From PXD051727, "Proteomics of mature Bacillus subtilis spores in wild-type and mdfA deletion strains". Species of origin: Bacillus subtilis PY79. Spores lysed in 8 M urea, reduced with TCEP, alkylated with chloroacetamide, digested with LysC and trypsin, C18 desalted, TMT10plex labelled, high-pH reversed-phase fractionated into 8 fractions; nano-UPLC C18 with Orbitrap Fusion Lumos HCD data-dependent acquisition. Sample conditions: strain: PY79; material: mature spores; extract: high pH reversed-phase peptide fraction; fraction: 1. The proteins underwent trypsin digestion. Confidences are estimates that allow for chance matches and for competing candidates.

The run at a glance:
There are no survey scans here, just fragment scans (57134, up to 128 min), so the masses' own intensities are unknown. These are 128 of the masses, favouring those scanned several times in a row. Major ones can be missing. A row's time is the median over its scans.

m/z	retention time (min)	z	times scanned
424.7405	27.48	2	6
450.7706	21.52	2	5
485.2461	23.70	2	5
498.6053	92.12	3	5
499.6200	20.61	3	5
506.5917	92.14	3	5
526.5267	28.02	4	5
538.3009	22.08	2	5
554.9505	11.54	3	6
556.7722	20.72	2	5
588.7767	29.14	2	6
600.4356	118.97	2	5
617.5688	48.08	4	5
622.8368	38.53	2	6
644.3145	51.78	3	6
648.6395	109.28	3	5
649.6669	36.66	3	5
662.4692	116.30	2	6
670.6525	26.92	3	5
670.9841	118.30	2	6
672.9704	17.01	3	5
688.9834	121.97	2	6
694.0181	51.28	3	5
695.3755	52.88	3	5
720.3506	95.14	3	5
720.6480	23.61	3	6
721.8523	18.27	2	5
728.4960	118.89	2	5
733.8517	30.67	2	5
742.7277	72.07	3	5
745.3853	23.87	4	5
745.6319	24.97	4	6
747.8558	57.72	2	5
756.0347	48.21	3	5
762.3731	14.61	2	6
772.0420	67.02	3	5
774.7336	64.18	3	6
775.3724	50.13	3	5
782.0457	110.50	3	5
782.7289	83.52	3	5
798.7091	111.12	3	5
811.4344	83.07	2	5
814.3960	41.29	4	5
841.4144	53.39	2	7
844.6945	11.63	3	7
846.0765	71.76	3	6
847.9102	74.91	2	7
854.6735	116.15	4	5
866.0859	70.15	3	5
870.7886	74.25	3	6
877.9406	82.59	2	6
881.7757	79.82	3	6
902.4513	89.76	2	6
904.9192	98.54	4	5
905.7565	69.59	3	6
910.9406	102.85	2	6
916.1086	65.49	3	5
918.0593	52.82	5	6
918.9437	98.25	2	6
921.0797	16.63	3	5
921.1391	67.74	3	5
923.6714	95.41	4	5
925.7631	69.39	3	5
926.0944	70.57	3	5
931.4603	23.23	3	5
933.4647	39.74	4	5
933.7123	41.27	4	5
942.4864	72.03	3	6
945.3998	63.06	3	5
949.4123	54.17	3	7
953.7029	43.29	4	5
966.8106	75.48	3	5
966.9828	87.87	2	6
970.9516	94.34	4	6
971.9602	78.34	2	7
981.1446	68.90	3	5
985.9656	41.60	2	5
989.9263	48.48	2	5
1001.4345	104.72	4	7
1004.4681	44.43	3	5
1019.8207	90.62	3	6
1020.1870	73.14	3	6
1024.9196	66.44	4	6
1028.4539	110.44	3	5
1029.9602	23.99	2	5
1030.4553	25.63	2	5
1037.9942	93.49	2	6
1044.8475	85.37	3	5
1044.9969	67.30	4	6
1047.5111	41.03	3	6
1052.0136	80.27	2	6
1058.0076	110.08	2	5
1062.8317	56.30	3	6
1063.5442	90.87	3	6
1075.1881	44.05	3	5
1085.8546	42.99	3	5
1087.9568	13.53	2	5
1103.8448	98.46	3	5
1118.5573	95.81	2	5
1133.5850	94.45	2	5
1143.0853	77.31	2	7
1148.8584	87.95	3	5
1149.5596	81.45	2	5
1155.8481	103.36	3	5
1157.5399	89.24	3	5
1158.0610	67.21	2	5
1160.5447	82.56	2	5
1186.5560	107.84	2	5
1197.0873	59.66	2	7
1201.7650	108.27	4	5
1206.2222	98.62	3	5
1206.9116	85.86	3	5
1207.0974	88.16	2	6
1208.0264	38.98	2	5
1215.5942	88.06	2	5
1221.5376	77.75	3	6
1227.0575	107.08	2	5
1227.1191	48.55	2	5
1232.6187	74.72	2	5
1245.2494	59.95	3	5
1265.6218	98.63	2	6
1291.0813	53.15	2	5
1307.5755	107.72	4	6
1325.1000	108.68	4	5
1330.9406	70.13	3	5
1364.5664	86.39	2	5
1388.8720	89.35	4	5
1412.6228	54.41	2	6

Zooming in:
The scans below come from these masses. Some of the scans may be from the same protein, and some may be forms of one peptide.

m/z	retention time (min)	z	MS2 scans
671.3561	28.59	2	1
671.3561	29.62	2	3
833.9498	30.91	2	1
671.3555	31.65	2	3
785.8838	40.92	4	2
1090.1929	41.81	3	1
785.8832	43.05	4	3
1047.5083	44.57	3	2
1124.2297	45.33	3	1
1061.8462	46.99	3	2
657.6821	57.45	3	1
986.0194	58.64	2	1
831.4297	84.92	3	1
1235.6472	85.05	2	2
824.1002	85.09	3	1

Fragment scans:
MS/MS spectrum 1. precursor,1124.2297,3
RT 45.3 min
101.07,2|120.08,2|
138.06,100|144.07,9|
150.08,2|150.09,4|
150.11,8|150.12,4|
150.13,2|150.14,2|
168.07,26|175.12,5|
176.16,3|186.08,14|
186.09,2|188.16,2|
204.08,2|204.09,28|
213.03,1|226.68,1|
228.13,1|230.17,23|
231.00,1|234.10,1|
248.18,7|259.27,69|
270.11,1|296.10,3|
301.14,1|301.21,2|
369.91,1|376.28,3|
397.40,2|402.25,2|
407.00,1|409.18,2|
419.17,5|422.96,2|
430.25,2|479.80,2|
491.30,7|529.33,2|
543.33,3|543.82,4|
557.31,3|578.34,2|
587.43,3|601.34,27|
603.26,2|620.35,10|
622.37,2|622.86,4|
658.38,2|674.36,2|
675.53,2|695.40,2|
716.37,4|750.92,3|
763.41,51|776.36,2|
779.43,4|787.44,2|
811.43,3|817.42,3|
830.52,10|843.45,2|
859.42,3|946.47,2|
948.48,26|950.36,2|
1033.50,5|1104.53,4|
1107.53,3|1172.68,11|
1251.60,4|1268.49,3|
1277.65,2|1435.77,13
Assigned peaks: 101.07 imm. Q; 120.08 imm. F; 175.12 y1; 230.17 tag ion; 402.25 y3; 479.80 b4^2; 543.82 b5^2; 578.34 b6-H2O^2; 587.43 b1; 601.34 y5; 622.86 b7^2; 658.38 b8^2; 716.37 y6; 750.92 b10^2; 779.43 b11^2; 817.42 y7; 830.52 b3; 843.45 b12^2; 946.47 y8; 1033.50 y9; 1104.53 y10; 1251.60 y11; 1277.65 b20^2
Candidates:
* [TMT6plex]-K[TMT6plex]QN[Deamidated]QQSAAGQGQFGTEFASETN[Deamidated]AQQVR (0.80)
* [TMT6plex]-K[TMT6plex]Q[Deamidated]NQQSAAGQGQFGTEFASETN[Deamidated]AQQVR (0.15)
Too few site-determining ions to place the modification firmly.

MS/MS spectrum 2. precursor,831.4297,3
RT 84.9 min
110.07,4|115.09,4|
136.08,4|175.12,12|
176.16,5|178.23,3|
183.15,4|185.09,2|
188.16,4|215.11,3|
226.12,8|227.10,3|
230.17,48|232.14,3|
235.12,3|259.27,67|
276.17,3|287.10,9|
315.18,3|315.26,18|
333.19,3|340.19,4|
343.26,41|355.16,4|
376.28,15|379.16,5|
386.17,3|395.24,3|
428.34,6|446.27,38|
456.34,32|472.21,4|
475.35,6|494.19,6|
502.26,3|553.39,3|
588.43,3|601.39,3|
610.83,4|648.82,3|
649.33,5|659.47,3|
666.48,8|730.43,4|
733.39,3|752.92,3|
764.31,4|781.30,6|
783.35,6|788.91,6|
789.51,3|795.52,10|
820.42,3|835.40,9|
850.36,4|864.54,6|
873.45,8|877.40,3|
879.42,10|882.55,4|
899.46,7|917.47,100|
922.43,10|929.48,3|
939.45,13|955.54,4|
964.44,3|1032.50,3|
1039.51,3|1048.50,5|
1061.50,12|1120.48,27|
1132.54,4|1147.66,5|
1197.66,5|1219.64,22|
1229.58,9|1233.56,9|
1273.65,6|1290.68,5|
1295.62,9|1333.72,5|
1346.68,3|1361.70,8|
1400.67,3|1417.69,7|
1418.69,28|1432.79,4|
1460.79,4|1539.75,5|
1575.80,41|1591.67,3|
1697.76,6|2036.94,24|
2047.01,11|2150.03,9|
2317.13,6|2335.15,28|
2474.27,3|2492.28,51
Assigned peaks: 175.12 y1; 185.09 int PS; 215.11 y2-NH3; 230.17 tag ion; 232.14 y2; 315.18 y3-H2O; 315.26 a1; 333.19 y3; 340.19 int PLE; 343.26 b1; 379.16 int D[Cation:Na]AAV; 428.34 a2; 446.27 y4; 456.34 b2; 472.21 int PSTAD; 553.39 b3; 666.48 b4; 733.39 y7; 795.52 b5; 820.42 y8; 864.54 b6-H2O; 882.55 b6; 899.46 y9-H2O; 917.47 y9; 1032.50 y10; 1219.64 b9; 1273.65 y13; 1290.68 b10; 1432.79 a12; 1460.79 b12; 1575.80 b13; 1697.76 y17; 2036.94 y20; 2047.01 b18; 2150.03 y21; 2492.28 parent
Candidates:
* [TMT6plex]-LLPLESAEDAAVDPSTADLTGR, carrying a sodium ion in place of a proton (+21.982 Da) at an undetermined site (0.90)

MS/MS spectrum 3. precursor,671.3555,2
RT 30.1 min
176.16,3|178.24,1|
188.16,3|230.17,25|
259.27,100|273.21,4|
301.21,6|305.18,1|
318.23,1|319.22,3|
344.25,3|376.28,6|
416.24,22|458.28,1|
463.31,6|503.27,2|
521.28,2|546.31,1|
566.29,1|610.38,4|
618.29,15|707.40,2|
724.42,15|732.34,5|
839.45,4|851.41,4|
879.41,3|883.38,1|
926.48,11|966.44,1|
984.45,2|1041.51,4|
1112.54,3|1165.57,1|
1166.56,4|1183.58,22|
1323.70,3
Assigned peaks: 230.17 tag ion; 273.21 a1; 301.21 b1; 376.28 y1; 416.24 b2; 463.31 y2; 503.27 b3; 610.38 y3; 618.29 b4; 707.40 y4-NH3; 724.42 y4; 732.34 b5; 839.45 y5; 851.41 a6; 879.41 b6; 926.48 y6; 966.44 b7; 1041.51 y7
Candidates:
* [TMT6plex]-AN[Deamidated]SN[Deamidated]NFSK[TMT6plex] (0.99)

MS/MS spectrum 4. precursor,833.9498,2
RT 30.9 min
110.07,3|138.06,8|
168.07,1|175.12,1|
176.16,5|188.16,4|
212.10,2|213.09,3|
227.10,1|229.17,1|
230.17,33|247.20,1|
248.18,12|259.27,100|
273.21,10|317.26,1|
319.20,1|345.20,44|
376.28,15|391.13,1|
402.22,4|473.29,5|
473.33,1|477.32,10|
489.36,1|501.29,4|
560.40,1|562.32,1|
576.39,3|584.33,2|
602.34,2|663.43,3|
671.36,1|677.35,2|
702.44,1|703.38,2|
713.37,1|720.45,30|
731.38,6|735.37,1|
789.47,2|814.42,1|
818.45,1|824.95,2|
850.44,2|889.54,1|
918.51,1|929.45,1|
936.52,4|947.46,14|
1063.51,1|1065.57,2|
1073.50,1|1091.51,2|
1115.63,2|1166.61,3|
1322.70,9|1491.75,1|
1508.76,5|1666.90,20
Assigned peaks: 230.17 tag ion; 345.20 b1; 376.28 y1; 402.22 b2; 473.29 a3; 477.32 y2; 501.29 b3; 576.39 y3; 584.33 b4-H2O; 602.34 b4; 663.43 y4; 702.44 y5-H2O; 703.38 a5; 713.37 b5-H2O; 720.45 y5; 731.38 b5; 814.42 b6-H2O; 818.45 y6-NH3; 824.95 parent-H2O^2; 918.51 y7-H2O; 929.45 b7-H2O; 936.52 y7; 947.46 b7; 1063.51 a9; 1065.57 y8; 1073.50 b9-H2O; 1091.51 b9; 1166.61 y9; 1322.70 y11; 1666.90 parent
Candidates:
* [TMT6plex]-N[Deamidated]GVTETDGSVTK[TMT6plex] (0.99)

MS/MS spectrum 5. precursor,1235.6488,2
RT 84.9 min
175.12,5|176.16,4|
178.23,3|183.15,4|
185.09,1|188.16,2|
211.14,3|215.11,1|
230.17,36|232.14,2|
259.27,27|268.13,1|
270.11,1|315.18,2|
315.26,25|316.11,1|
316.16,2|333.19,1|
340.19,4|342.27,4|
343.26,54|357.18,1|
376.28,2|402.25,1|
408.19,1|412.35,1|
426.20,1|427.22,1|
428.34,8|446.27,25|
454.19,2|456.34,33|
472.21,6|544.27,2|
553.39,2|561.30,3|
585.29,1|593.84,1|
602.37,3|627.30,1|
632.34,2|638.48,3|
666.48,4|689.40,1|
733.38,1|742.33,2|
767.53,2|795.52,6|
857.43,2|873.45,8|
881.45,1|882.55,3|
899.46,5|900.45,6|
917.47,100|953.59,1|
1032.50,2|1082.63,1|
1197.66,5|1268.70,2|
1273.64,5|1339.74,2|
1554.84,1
Compared with scan 2, the neutral mass is about 21.98 Da lighter. Shared peaks include that scan's y1, y2, y3, y4, y7, y9, y10 and y13. Moved by the same mass: scan 2's b9 to 1197.66, b10 to 1268.70.
Assigned peaks: 175.12 y1; 183.15 int LP-CO; 185.09 int PS; 211.14 int LP; 215.11 y2-NH3; 230.17 tag ion; 232.14 y2; 315.18 y3-H2O; 315.26 a1; 316.11 int AED; 316.16 y3-NH3; 333.19 y3; 340.19 int PLE; 343.26 b1; 357.18 int DAAV; 427.22 int PLES; 428.34 a2; 446.27 y4; 456.34 b2; 472.21 int PSTAD; 544.27 y5-NH3; 553.39 b3; 561.30 y5; 585.29 int PSTADL; 627.30 int PLESAE; 632.34 y6; 638.48 a4; 666.48 b4; 733.38 y7; 767.53 a5; 795.52 b5; 882.55 b6; 899.46 y9-H2O; 917.47 y9; 953.59 b7; 1032.50 y10; 1082.63 b8; 1197.66 b9; 1268.70 b10; 1273.64 y13; 1339.74 b11
Candidates:
* [TMT6plex]-LLPLESAEDAAVDPSTADLTGR (0.99)

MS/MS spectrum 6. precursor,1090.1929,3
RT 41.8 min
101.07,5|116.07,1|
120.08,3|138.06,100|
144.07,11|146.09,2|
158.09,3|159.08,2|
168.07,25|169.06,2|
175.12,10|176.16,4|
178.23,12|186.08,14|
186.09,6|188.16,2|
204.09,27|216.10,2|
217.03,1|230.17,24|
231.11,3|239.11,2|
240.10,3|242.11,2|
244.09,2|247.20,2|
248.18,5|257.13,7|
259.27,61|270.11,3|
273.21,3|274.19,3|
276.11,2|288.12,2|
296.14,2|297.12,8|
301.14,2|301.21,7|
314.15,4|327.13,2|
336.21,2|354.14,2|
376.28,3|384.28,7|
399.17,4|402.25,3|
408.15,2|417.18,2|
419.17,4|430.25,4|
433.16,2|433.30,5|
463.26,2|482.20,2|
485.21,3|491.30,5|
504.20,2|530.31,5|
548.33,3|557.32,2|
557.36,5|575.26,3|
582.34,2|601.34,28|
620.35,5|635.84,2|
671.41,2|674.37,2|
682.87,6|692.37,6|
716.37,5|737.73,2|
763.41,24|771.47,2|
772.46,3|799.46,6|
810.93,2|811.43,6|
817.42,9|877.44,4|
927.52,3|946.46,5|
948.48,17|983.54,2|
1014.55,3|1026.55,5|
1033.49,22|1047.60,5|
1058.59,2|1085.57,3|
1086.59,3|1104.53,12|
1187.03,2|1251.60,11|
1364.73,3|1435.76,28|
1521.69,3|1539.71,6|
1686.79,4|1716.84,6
Assigned peaks: 101.07 imm. Q; 120.08 imm. F; 158.09 y1-NH3; 175.12 y1; 230.17 tag ion; 274.19 y2; 402.25 y3; 530.31 y4; 601.34 y5; 635.84 b10^2; 716.37 y6; 817.42 y7; 946.46 y8; 1014.55 b7; 1033.49 y9; 1104.53 y10; 1251.60 y11; 1521.69 y14-NH3
Candidates:
* [TMT6plex]-KQNQQSAAGQQGQFGTEFASETDAQQVR (0.45)
* K[TMT6plex]QNQQSAAGQQGQFGTEFASETDAQQVR (0.45)
* QK[TMT6plex]NQQSAAGQQGQFGTEFASETDAQQVR (0.05)

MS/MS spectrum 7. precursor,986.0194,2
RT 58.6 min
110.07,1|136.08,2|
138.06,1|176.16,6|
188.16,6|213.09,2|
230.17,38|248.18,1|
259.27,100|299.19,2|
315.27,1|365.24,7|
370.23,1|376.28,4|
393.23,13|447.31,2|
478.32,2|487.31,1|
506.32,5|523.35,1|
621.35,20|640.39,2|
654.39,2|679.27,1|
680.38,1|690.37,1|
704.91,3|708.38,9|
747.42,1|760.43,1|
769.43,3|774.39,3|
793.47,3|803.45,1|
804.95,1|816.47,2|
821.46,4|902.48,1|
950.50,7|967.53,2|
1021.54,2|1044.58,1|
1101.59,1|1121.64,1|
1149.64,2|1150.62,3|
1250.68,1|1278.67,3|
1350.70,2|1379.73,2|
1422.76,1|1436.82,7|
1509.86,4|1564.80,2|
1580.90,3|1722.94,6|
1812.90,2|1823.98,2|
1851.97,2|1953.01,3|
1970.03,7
Assigned peaks: 136.08 imm. Y; 230.17 tag ion; 365.24 a1; 393.23 b1; 478.32 a2; 506.32 b2; 621.35 b3; 654.39 b7^2; 680.38 a4; 690.37 b4-H2O; 708.38 b4; 760.43 b9-H2O^2; 769.43 b9^2; 793.47 a5; 803.45 b5-H2O; 804.95 b10^2; 821.46 b5; 950.50 b6; 1021.54 y7; 1350.70 y10; 1436.82 b8; 1722.94 b11; 1823.98 a12; 1851.97 b12
Candidates:
* [TMT6plex]-YLDSIEK[TMT6plex]ETANET (0.99)

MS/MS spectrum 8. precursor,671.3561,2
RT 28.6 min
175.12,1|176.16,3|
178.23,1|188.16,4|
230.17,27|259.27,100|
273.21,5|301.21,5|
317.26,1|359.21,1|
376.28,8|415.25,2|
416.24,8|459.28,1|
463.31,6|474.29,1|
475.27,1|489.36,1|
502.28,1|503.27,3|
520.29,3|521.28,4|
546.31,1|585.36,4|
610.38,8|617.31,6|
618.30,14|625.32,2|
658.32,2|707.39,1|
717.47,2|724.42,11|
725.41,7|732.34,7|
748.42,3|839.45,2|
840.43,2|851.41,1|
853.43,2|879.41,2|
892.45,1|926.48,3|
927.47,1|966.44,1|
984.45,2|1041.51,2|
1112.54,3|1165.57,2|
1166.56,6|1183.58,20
The same precursor as scan 3, but 2 min earlier. Shared peaks include scan 3's b7, y1, y2, y3, y4, y5, y6 and y7.
Assigned peaks: 230.17 tag ion; 273.21 a1; 301.21 b1; 376.28 y1; 416.24 b2; 463.31 y2; 475.27 a3; 503.27 b3; 610.38 y3; 618.30 b4; 707.39 y4-NH3; 724.42 y4; 732.34 b5; 839.45 y5; 851.41 a6; 879.41 b6; 926.48 y6; 966.44 b7; 1041.51 y7
Candidates:
* [TMT6plex]-AN[Deamidated]SN[Deamidated]NFSK[TMT6plex] (0.85)
* [TMT6plex]-AN[Deamidated]SNN[Deamidated]FSK[TMT6plex] (0.05)
Too few site-determining ions to place the modification firmly.

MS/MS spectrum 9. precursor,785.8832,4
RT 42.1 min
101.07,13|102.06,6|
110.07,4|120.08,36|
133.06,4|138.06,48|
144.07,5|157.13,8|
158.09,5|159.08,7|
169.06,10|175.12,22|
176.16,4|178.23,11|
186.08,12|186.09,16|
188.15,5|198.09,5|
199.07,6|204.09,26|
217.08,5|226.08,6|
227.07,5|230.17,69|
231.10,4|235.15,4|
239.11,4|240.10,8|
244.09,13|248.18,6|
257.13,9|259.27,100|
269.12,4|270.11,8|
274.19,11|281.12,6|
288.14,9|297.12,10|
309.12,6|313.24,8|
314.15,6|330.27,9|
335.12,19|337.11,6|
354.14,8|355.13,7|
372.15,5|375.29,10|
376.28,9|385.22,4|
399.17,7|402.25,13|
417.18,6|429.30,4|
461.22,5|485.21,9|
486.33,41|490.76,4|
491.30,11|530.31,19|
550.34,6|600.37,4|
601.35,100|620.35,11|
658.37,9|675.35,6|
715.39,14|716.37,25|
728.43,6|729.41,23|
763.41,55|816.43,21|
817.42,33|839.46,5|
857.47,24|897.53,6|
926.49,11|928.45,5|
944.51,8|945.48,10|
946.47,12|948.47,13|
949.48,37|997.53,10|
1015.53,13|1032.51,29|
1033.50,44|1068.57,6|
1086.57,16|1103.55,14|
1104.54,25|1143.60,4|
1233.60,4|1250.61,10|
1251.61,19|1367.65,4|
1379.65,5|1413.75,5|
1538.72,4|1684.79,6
Assigned peaks: 101.07 imm. Q; 102.06 imm. E; 120.08 imm. F; 158.09 y1-NH3; 175.12 y1; 230.17 tag ion; 257.13 int AGQ; 274.19 y2; 314.15 int GQQ; 385.22 y3-NH3; 402.25 y3; 461.22 int QGQF; 530.31 y4; 601.35 y5; 716.37 y6; 817.42 y7; 928.45 y8-H2O; 946.47 y8; 1033.50 y9; 1104.54 y10; 1233.60 y11-H2O; 1251.61 y11; 1538.72 y14
Candidates:
* [TMT6plex]-QNQQSAAGQQGQFGTEFASETDAQQVR (0.90)

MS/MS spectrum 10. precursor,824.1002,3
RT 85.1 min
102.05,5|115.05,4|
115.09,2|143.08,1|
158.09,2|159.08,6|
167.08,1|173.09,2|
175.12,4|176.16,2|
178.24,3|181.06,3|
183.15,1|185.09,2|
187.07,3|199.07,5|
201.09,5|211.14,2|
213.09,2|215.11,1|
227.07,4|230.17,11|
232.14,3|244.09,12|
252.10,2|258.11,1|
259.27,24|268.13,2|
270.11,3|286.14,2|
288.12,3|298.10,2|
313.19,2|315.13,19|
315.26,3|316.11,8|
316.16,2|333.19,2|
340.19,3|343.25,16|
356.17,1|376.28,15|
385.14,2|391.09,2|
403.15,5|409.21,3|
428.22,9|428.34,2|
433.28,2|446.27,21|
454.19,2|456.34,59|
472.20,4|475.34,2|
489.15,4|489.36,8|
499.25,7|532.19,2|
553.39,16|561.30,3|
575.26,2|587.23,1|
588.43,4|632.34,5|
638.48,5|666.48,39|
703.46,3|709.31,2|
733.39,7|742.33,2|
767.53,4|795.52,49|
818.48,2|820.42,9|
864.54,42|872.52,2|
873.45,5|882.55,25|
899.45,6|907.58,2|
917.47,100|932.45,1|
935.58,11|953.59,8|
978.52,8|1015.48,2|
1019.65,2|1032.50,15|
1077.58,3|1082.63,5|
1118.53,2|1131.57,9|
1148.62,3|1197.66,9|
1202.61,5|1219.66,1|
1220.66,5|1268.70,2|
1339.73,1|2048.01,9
Same neutral mass as scan 5, at another charge and at about the same time. Recurring here: scan 5's y2, y3, y4, y5, y6, y7, y9 and y10.
Assigned peaks: 102.05 imm. E; 115.09 int AA-CO; 143.08 int AA; 158.09 y1-NH3; 159.08 int SA; 167.08 int PS-H2O; 173.09 int TA; 175.12 y1; 183.15 int LP-CO; 185.09 int PS; 187.07 int DA; 201.09 int AE; 211.14 int LP; 213.09 int DP; 215.11 y2-NH3; 230.17 tag ion; 232.14 y2; 258.11 int DAA; 270.11 int ESA-H2O; 286.14 int AVD; 288.12 int ESA; 298.10 int AED-H2O; 315.26 a1; 316.11 int AED; 316.16 y3-NH3; 333.19 y3; 340.19 int PLE; 343.25 b1; 403.15 int SAED; 428.34 a2; 446.27 y4; 456.34 b2; 472.20 int PSTAD; 553.39 b3; 561.30 y5; 632.34 y6; 638.48 a4; 666.48 b4; 733.39 y7; 767.53 a5; 795.52 b5; 820.42 y8; 864.54 b6-H2O; 882.55 b6; 899.45 y9-H2O; 917.47 y9; 935.58 b7-H2O; 953.59 b7; 1032.50 y10; 1082.63 b8; 1131.57 y11; 1197.66 b9; 1202.61 y12; 1268.70 b10; 1339.73 b11
Candidates:
* [TMT6plex]-LLPLESAEDAAVDPSTADLTGR (0.99)

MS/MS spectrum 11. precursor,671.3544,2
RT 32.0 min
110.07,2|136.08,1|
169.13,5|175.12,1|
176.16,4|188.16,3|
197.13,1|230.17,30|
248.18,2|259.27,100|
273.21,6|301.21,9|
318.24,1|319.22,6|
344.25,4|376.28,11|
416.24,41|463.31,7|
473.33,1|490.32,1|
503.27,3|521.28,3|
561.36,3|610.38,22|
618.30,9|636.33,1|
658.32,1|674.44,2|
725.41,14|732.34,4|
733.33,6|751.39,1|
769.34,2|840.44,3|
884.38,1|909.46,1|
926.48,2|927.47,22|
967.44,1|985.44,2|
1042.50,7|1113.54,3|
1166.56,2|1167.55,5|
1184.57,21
Same precursor as scan 3, but 2 min later. A modification may sit on another residue here, which would move the fragments between the two sites. The peaks in common include scan 3's b1, b2, b3, b5, y1, y2, y3 and y6.
Assigned peaks: 230.17 tag ion; 273.21 a1; 301.21 b1; 376.28 y1; 416.24 b2; 463.31 y2; 503.27 b3; 610.38 y3; 725.41 y4; 732.34 b5; 909.46 y6-NH3; 926.48 y6
Candidates:
* [TMT6plex]-AN[Deamidated]SNN[Deamidated]FSK[TMT6plex] (0.75)
* [TMT6plex]-AN[Deamidated]SN[Deamidated]NFSK[TMT6plex] (0.20)
Too few site-determining ions to place the modification firmly.

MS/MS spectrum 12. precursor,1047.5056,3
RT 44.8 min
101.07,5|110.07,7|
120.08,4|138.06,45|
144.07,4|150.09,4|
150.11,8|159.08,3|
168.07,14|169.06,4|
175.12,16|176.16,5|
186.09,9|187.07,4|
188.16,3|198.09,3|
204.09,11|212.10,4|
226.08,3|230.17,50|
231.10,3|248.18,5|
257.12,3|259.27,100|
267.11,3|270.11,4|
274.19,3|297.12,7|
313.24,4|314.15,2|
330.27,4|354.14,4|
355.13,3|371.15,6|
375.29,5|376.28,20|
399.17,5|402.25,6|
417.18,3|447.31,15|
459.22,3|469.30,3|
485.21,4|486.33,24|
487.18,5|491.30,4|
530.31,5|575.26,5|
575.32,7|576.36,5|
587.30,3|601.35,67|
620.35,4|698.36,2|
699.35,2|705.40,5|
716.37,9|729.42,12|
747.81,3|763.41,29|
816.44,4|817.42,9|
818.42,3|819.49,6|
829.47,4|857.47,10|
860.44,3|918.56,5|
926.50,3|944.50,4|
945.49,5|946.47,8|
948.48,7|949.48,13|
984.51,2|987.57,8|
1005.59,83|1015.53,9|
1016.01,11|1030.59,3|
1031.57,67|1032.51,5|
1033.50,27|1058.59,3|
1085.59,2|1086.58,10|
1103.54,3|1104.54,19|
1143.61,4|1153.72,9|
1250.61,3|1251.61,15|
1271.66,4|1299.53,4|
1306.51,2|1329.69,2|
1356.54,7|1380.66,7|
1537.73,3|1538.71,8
The same neutral mass as scan 9, in a different charge state, but 3 min later. Recurring here: scan 9's y5, y6, y7, y8, y9, y10, y11 and y14.
Assigned peaks: 101.07 imm. Q; 120.08 imm. F; 175.12 y1; 230.17 tag ion; 257.12 int AGQ; 274.19 y2; 314.15 int GQQ; 402.25 y3; 530.31 y4; 601.35 y5; 698.36 y6-H2O; 699.35 y6-NH3; 716.37 y6; 817.42 y7; 946.47 y8; 1033.50 y9; 1104.54 y10; 1251.61 y11; 1380.66 y12; 1538.71 y14
Candidates:
* [TMT6plex]-QNQQSAAGQQGQFGTEFASETDAQQVR (0.90)

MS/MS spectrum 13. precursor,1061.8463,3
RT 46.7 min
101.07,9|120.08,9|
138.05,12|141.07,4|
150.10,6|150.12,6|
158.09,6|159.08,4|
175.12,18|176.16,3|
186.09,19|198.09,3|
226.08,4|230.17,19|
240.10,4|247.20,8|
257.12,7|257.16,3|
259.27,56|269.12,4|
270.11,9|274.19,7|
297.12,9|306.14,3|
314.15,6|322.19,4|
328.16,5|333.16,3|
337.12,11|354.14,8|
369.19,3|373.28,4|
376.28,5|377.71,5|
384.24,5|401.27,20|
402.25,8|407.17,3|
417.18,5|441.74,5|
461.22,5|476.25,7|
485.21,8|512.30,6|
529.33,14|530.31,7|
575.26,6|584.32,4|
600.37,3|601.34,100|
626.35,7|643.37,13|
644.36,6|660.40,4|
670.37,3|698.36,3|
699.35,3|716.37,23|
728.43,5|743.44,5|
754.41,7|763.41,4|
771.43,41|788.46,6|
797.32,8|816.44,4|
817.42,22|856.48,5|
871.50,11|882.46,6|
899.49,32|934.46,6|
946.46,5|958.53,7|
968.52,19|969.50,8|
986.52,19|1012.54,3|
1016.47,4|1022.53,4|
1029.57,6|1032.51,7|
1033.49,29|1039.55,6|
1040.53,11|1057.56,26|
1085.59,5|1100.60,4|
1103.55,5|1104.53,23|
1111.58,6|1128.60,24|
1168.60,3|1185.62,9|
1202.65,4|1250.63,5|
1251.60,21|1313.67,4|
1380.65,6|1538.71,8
Assigned peaks: 101.07 imm. Q; 120.08 imm. F; 158.09 y1-NH3; 175.12 y1; 230.17 tag ion; 257.16 y2-NH3; 274.19 y2; 402.25 y3; 530.31 y4; 600.37 b3; 728.43 b4; 856.48 b5; 1033.49 y19-NH3^2
Candidates:
* [TMT6plex]-KQNQQSASGQGQFGTEFASETNVQQVR (0.30)

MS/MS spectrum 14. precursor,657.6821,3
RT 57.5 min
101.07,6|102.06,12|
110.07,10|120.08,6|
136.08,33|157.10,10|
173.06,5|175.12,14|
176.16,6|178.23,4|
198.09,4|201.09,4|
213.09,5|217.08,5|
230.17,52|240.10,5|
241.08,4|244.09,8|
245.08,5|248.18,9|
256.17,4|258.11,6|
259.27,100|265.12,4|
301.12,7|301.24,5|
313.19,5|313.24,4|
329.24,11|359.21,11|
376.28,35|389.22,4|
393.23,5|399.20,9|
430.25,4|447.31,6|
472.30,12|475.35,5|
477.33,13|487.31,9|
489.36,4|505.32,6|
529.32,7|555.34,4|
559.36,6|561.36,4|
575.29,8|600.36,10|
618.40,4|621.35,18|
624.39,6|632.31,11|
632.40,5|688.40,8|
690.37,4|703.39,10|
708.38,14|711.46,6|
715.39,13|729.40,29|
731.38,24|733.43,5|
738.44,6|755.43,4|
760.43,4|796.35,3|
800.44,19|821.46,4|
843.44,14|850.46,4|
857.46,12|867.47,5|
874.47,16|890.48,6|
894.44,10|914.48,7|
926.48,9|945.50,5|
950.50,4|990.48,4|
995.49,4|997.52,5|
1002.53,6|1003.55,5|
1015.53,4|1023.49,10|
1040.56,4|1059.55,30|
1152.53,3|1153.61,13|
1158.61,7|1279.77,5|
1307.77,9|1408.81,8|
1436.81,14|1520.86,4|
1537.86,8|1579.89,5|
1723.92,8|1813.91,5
The same neutral mass as scan 7, at another charge. Recurring here: scan 7's b1, b3, b4, b5, b6 and b8.
Assigned peaks: 102.06 y1-H2O; 136.08 imm. Y; 230.17 tag ion; 393.23 b1; 621.35 b3; 690.37 b4-H2O; 708.38 b4; 760.43 b9-H2O^2; 821.46 b5; 950.50 b6; 1279.77 a7; 1307.77 b7; 1408.81 a8; 1436.81 b8; 1537.86 b9
Candidates:
* [TMT6plex]-YLDSIEK[TMT6plex]ETANET (0.90)
Another precursor seems to contribute: [TMT6plex]-EIQDQM[Oxidation]IENFTK[TMT6plex] (3+, m/z 657.35): 376.28 y1; 472.30 b2; 477.33 y2; 600.36 b3; 624.39 y3; 715.39 b4; 738.44 y4; 843.44 b5; 867.47 y5; 990.48 b6

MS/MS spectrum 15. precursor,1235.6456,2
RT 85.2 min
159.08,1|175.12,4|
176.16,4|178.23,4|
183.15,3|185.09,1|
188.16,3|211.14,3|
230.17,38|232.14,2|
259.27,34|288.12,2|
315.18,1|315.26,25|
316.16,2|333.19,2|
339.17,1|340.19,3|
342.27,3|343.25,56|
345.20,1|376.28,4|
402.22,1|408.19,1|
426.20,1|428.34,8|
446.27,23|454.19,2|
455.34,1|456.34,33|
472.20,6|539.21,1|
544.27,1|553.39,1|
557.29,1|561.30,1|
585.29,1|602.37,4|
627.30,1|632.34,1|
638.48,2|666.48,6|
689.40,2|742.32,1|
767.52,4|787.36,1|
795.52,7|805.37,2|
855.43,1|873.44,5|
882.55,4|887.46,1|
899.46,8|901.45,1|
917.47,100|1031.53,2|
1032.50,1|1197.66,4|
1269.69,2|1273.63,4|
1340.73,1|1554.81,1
The same neutral mass as scan 10, at another charge and at about the same time. Recurring here: scan 10's y1, y2, y3, y4, y5, y6, y9 and y10.
Assigned peaks: 159.08 int SA; 175.12 y1; 183.15 int LP-CO; 185.09 int PS; 211.14 int LP; 230.17 tag ion; 232.14 y2; 288.12 int ESA; 315.18 y3-H2O; 315.26 a1; 316.16 y3-NH3; 333.19 y3; 340.19 int PLE; 343.25 b1; 428.34 a2; 446.27 y4; 456.34 b2; 472.20 int PSTAD; 544.27 y5-NH3; 553.39 b3; 561.30 y5; 585.29 int PSTADL; 627.30 int PLESAE; 632.34 y6; 638.48 a4; 666.48 b4; 767.52 a5; 795.52 b5; 882.55 b6; 899.46 y9-H2O; 917.47 y9; 1032.50 y10; 1197.66 b9; 1273.63 y13
Candidates:
* [TMT6plex]-LLPLESAEDAAVDPSTADLTGR (0.99)

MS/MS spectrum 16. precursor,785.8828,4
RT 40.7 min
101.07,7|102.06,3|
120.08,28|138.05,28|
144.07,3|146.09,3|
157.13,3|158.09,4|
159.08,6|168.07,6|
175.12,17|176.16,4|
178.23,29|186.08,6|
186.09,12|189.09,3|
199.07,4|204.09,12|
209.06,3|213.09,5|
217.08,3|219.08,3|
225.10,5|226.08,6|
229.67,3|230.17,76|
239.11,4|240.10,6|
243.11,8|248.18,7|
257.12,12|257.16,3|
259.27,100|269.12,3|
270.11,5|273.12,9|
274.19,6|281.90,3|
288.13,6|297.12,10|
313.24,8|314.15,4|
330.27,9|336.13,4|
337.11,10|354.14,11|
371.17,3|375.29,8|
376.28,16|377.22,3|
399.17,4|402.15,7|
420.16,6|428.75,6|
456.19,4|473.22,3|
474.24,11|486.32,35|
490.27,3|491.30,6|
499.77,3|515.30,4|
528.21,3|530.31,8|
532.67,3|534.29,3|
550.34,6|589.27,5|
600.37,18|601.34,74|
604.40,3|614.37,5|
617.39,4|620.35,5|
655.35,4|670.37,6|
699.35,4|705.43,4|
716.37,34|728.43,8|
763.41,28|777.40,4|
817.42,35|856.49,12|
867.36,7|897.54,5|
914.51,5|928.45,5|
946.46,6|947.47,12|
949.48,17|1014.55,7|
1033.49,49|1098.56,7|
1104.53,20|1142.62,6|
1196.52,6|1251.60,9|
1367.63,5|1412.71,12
Same precursor as scan 9. Shared peaks include that scan's y4, y5, y6, y7, y8, y9, y10 and y11.
Assigned peaks: 101.07 imm. Q; 102.06 imm. E; 120.08 imm. F; 158.09 y1-NH3; 175.12 y1; 230.17 tag ion; 257.12 int AGQ; 257.16 y2-NH3; 274.19 y2; 314.15 int GQQ; 371.17 int NQQ; 530.31 y4; 601.34 y5; 699.35 y6-NH3; 716.37 y6; 817.42 y7; 928.45 y8-H2O; 946.46 y8; 1033.49 y9; 1104.53 y10; 1251.60 y11
Candidates:
* [TMT6plex]-QNQQSAAGQQGQFGTEFASETDAQQVR (0.90)

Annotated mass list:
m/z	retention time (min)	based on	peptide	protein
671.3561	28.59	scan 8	[TMT6plex]-AN[Deamidated]SN[Deamidated]NFSK[TMT6plex] (site uncertain)	sspE
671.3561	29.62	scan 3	[TMT6plex]-AN[Deamidated]SN[Deamidated]NFSK[TMT6plex]	sspE
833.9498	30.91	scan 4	[TMT6plex]-N[Deamidated]GVTETDGSVTK[TMT6plex]	sqhC
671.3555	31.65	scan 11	[TMT6plex]-AN[Deamidated]SNN[Deamidated]FSK[TMT6plex] (site uncertain)	sspE
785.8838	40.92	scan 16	[TMT6plex]-QNQQSAAGQQGQFGTEFASETDAQQVR	a variant or close relative of sspE
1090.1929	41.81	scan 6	[TMT6plex]-KQNQQSAAGQQGQFGTEFASETDAQQVR (site uncertain)	a variant or close relative of sspE
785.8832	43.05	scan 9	[TMT6plex]-QNQQSAAGQQGQFGTEFASETDAQQVR	a variant or close relative of sspE
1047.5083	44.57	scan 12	[TMT6plex]-QNQQSAAGQQGQFGTEFASETDAQQVR	a variant or close relative of sspE
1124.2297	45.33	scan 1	[TMT6plex]-K[TMT6plex]QN[Deamidated]QQSAAGQGQFGTEFASETN[Deamidated]AQQVR (site uncertain)	sspE
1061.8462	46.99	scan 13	[TMT6plex]-KQNQQSASGQGQFGTEFASETNVQQVR (only a guess)	a variant or close relative of sspE, if the peptide is right
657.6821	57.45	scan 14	[TMT6plex]-YLDSIEK[TMT6plex]ETANET	sqhC
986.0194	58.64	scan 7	[TMT6plex]-YLDSIEK[TMT6plex]ETANET	sqhC
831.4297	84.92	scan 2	[TMT6plex]-LLPLESAEDAAVDPSTADLTGR and a sodium ion in place of a proton (+21.982 Da), position not fixed by the fragments	sqhC
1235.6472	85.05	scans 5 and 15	[TMT6plex]-LLPLESAEDAAVDPSTADLTGR	sqhC
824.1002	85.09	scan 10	[TMT6plex]-LLPLESAEDAAVDPSTADLTGR	sqhC

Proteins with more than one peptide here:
- Scans 1, 3, 6, 8, 9, 11, 12 and 16: 4 peptides of Small, acid-soluble spore protein gamma-type (sspE, P07784) or of its close relatives. Scan 13 may belong here too.
- Scans 2, 4, 5, 7, 10, 14 and 15: 3 peptides of Sporulenol synthase (sqhC, Q796C3). These scans cover residues 325-336, 426-447 and 620-632 of its 632 residues.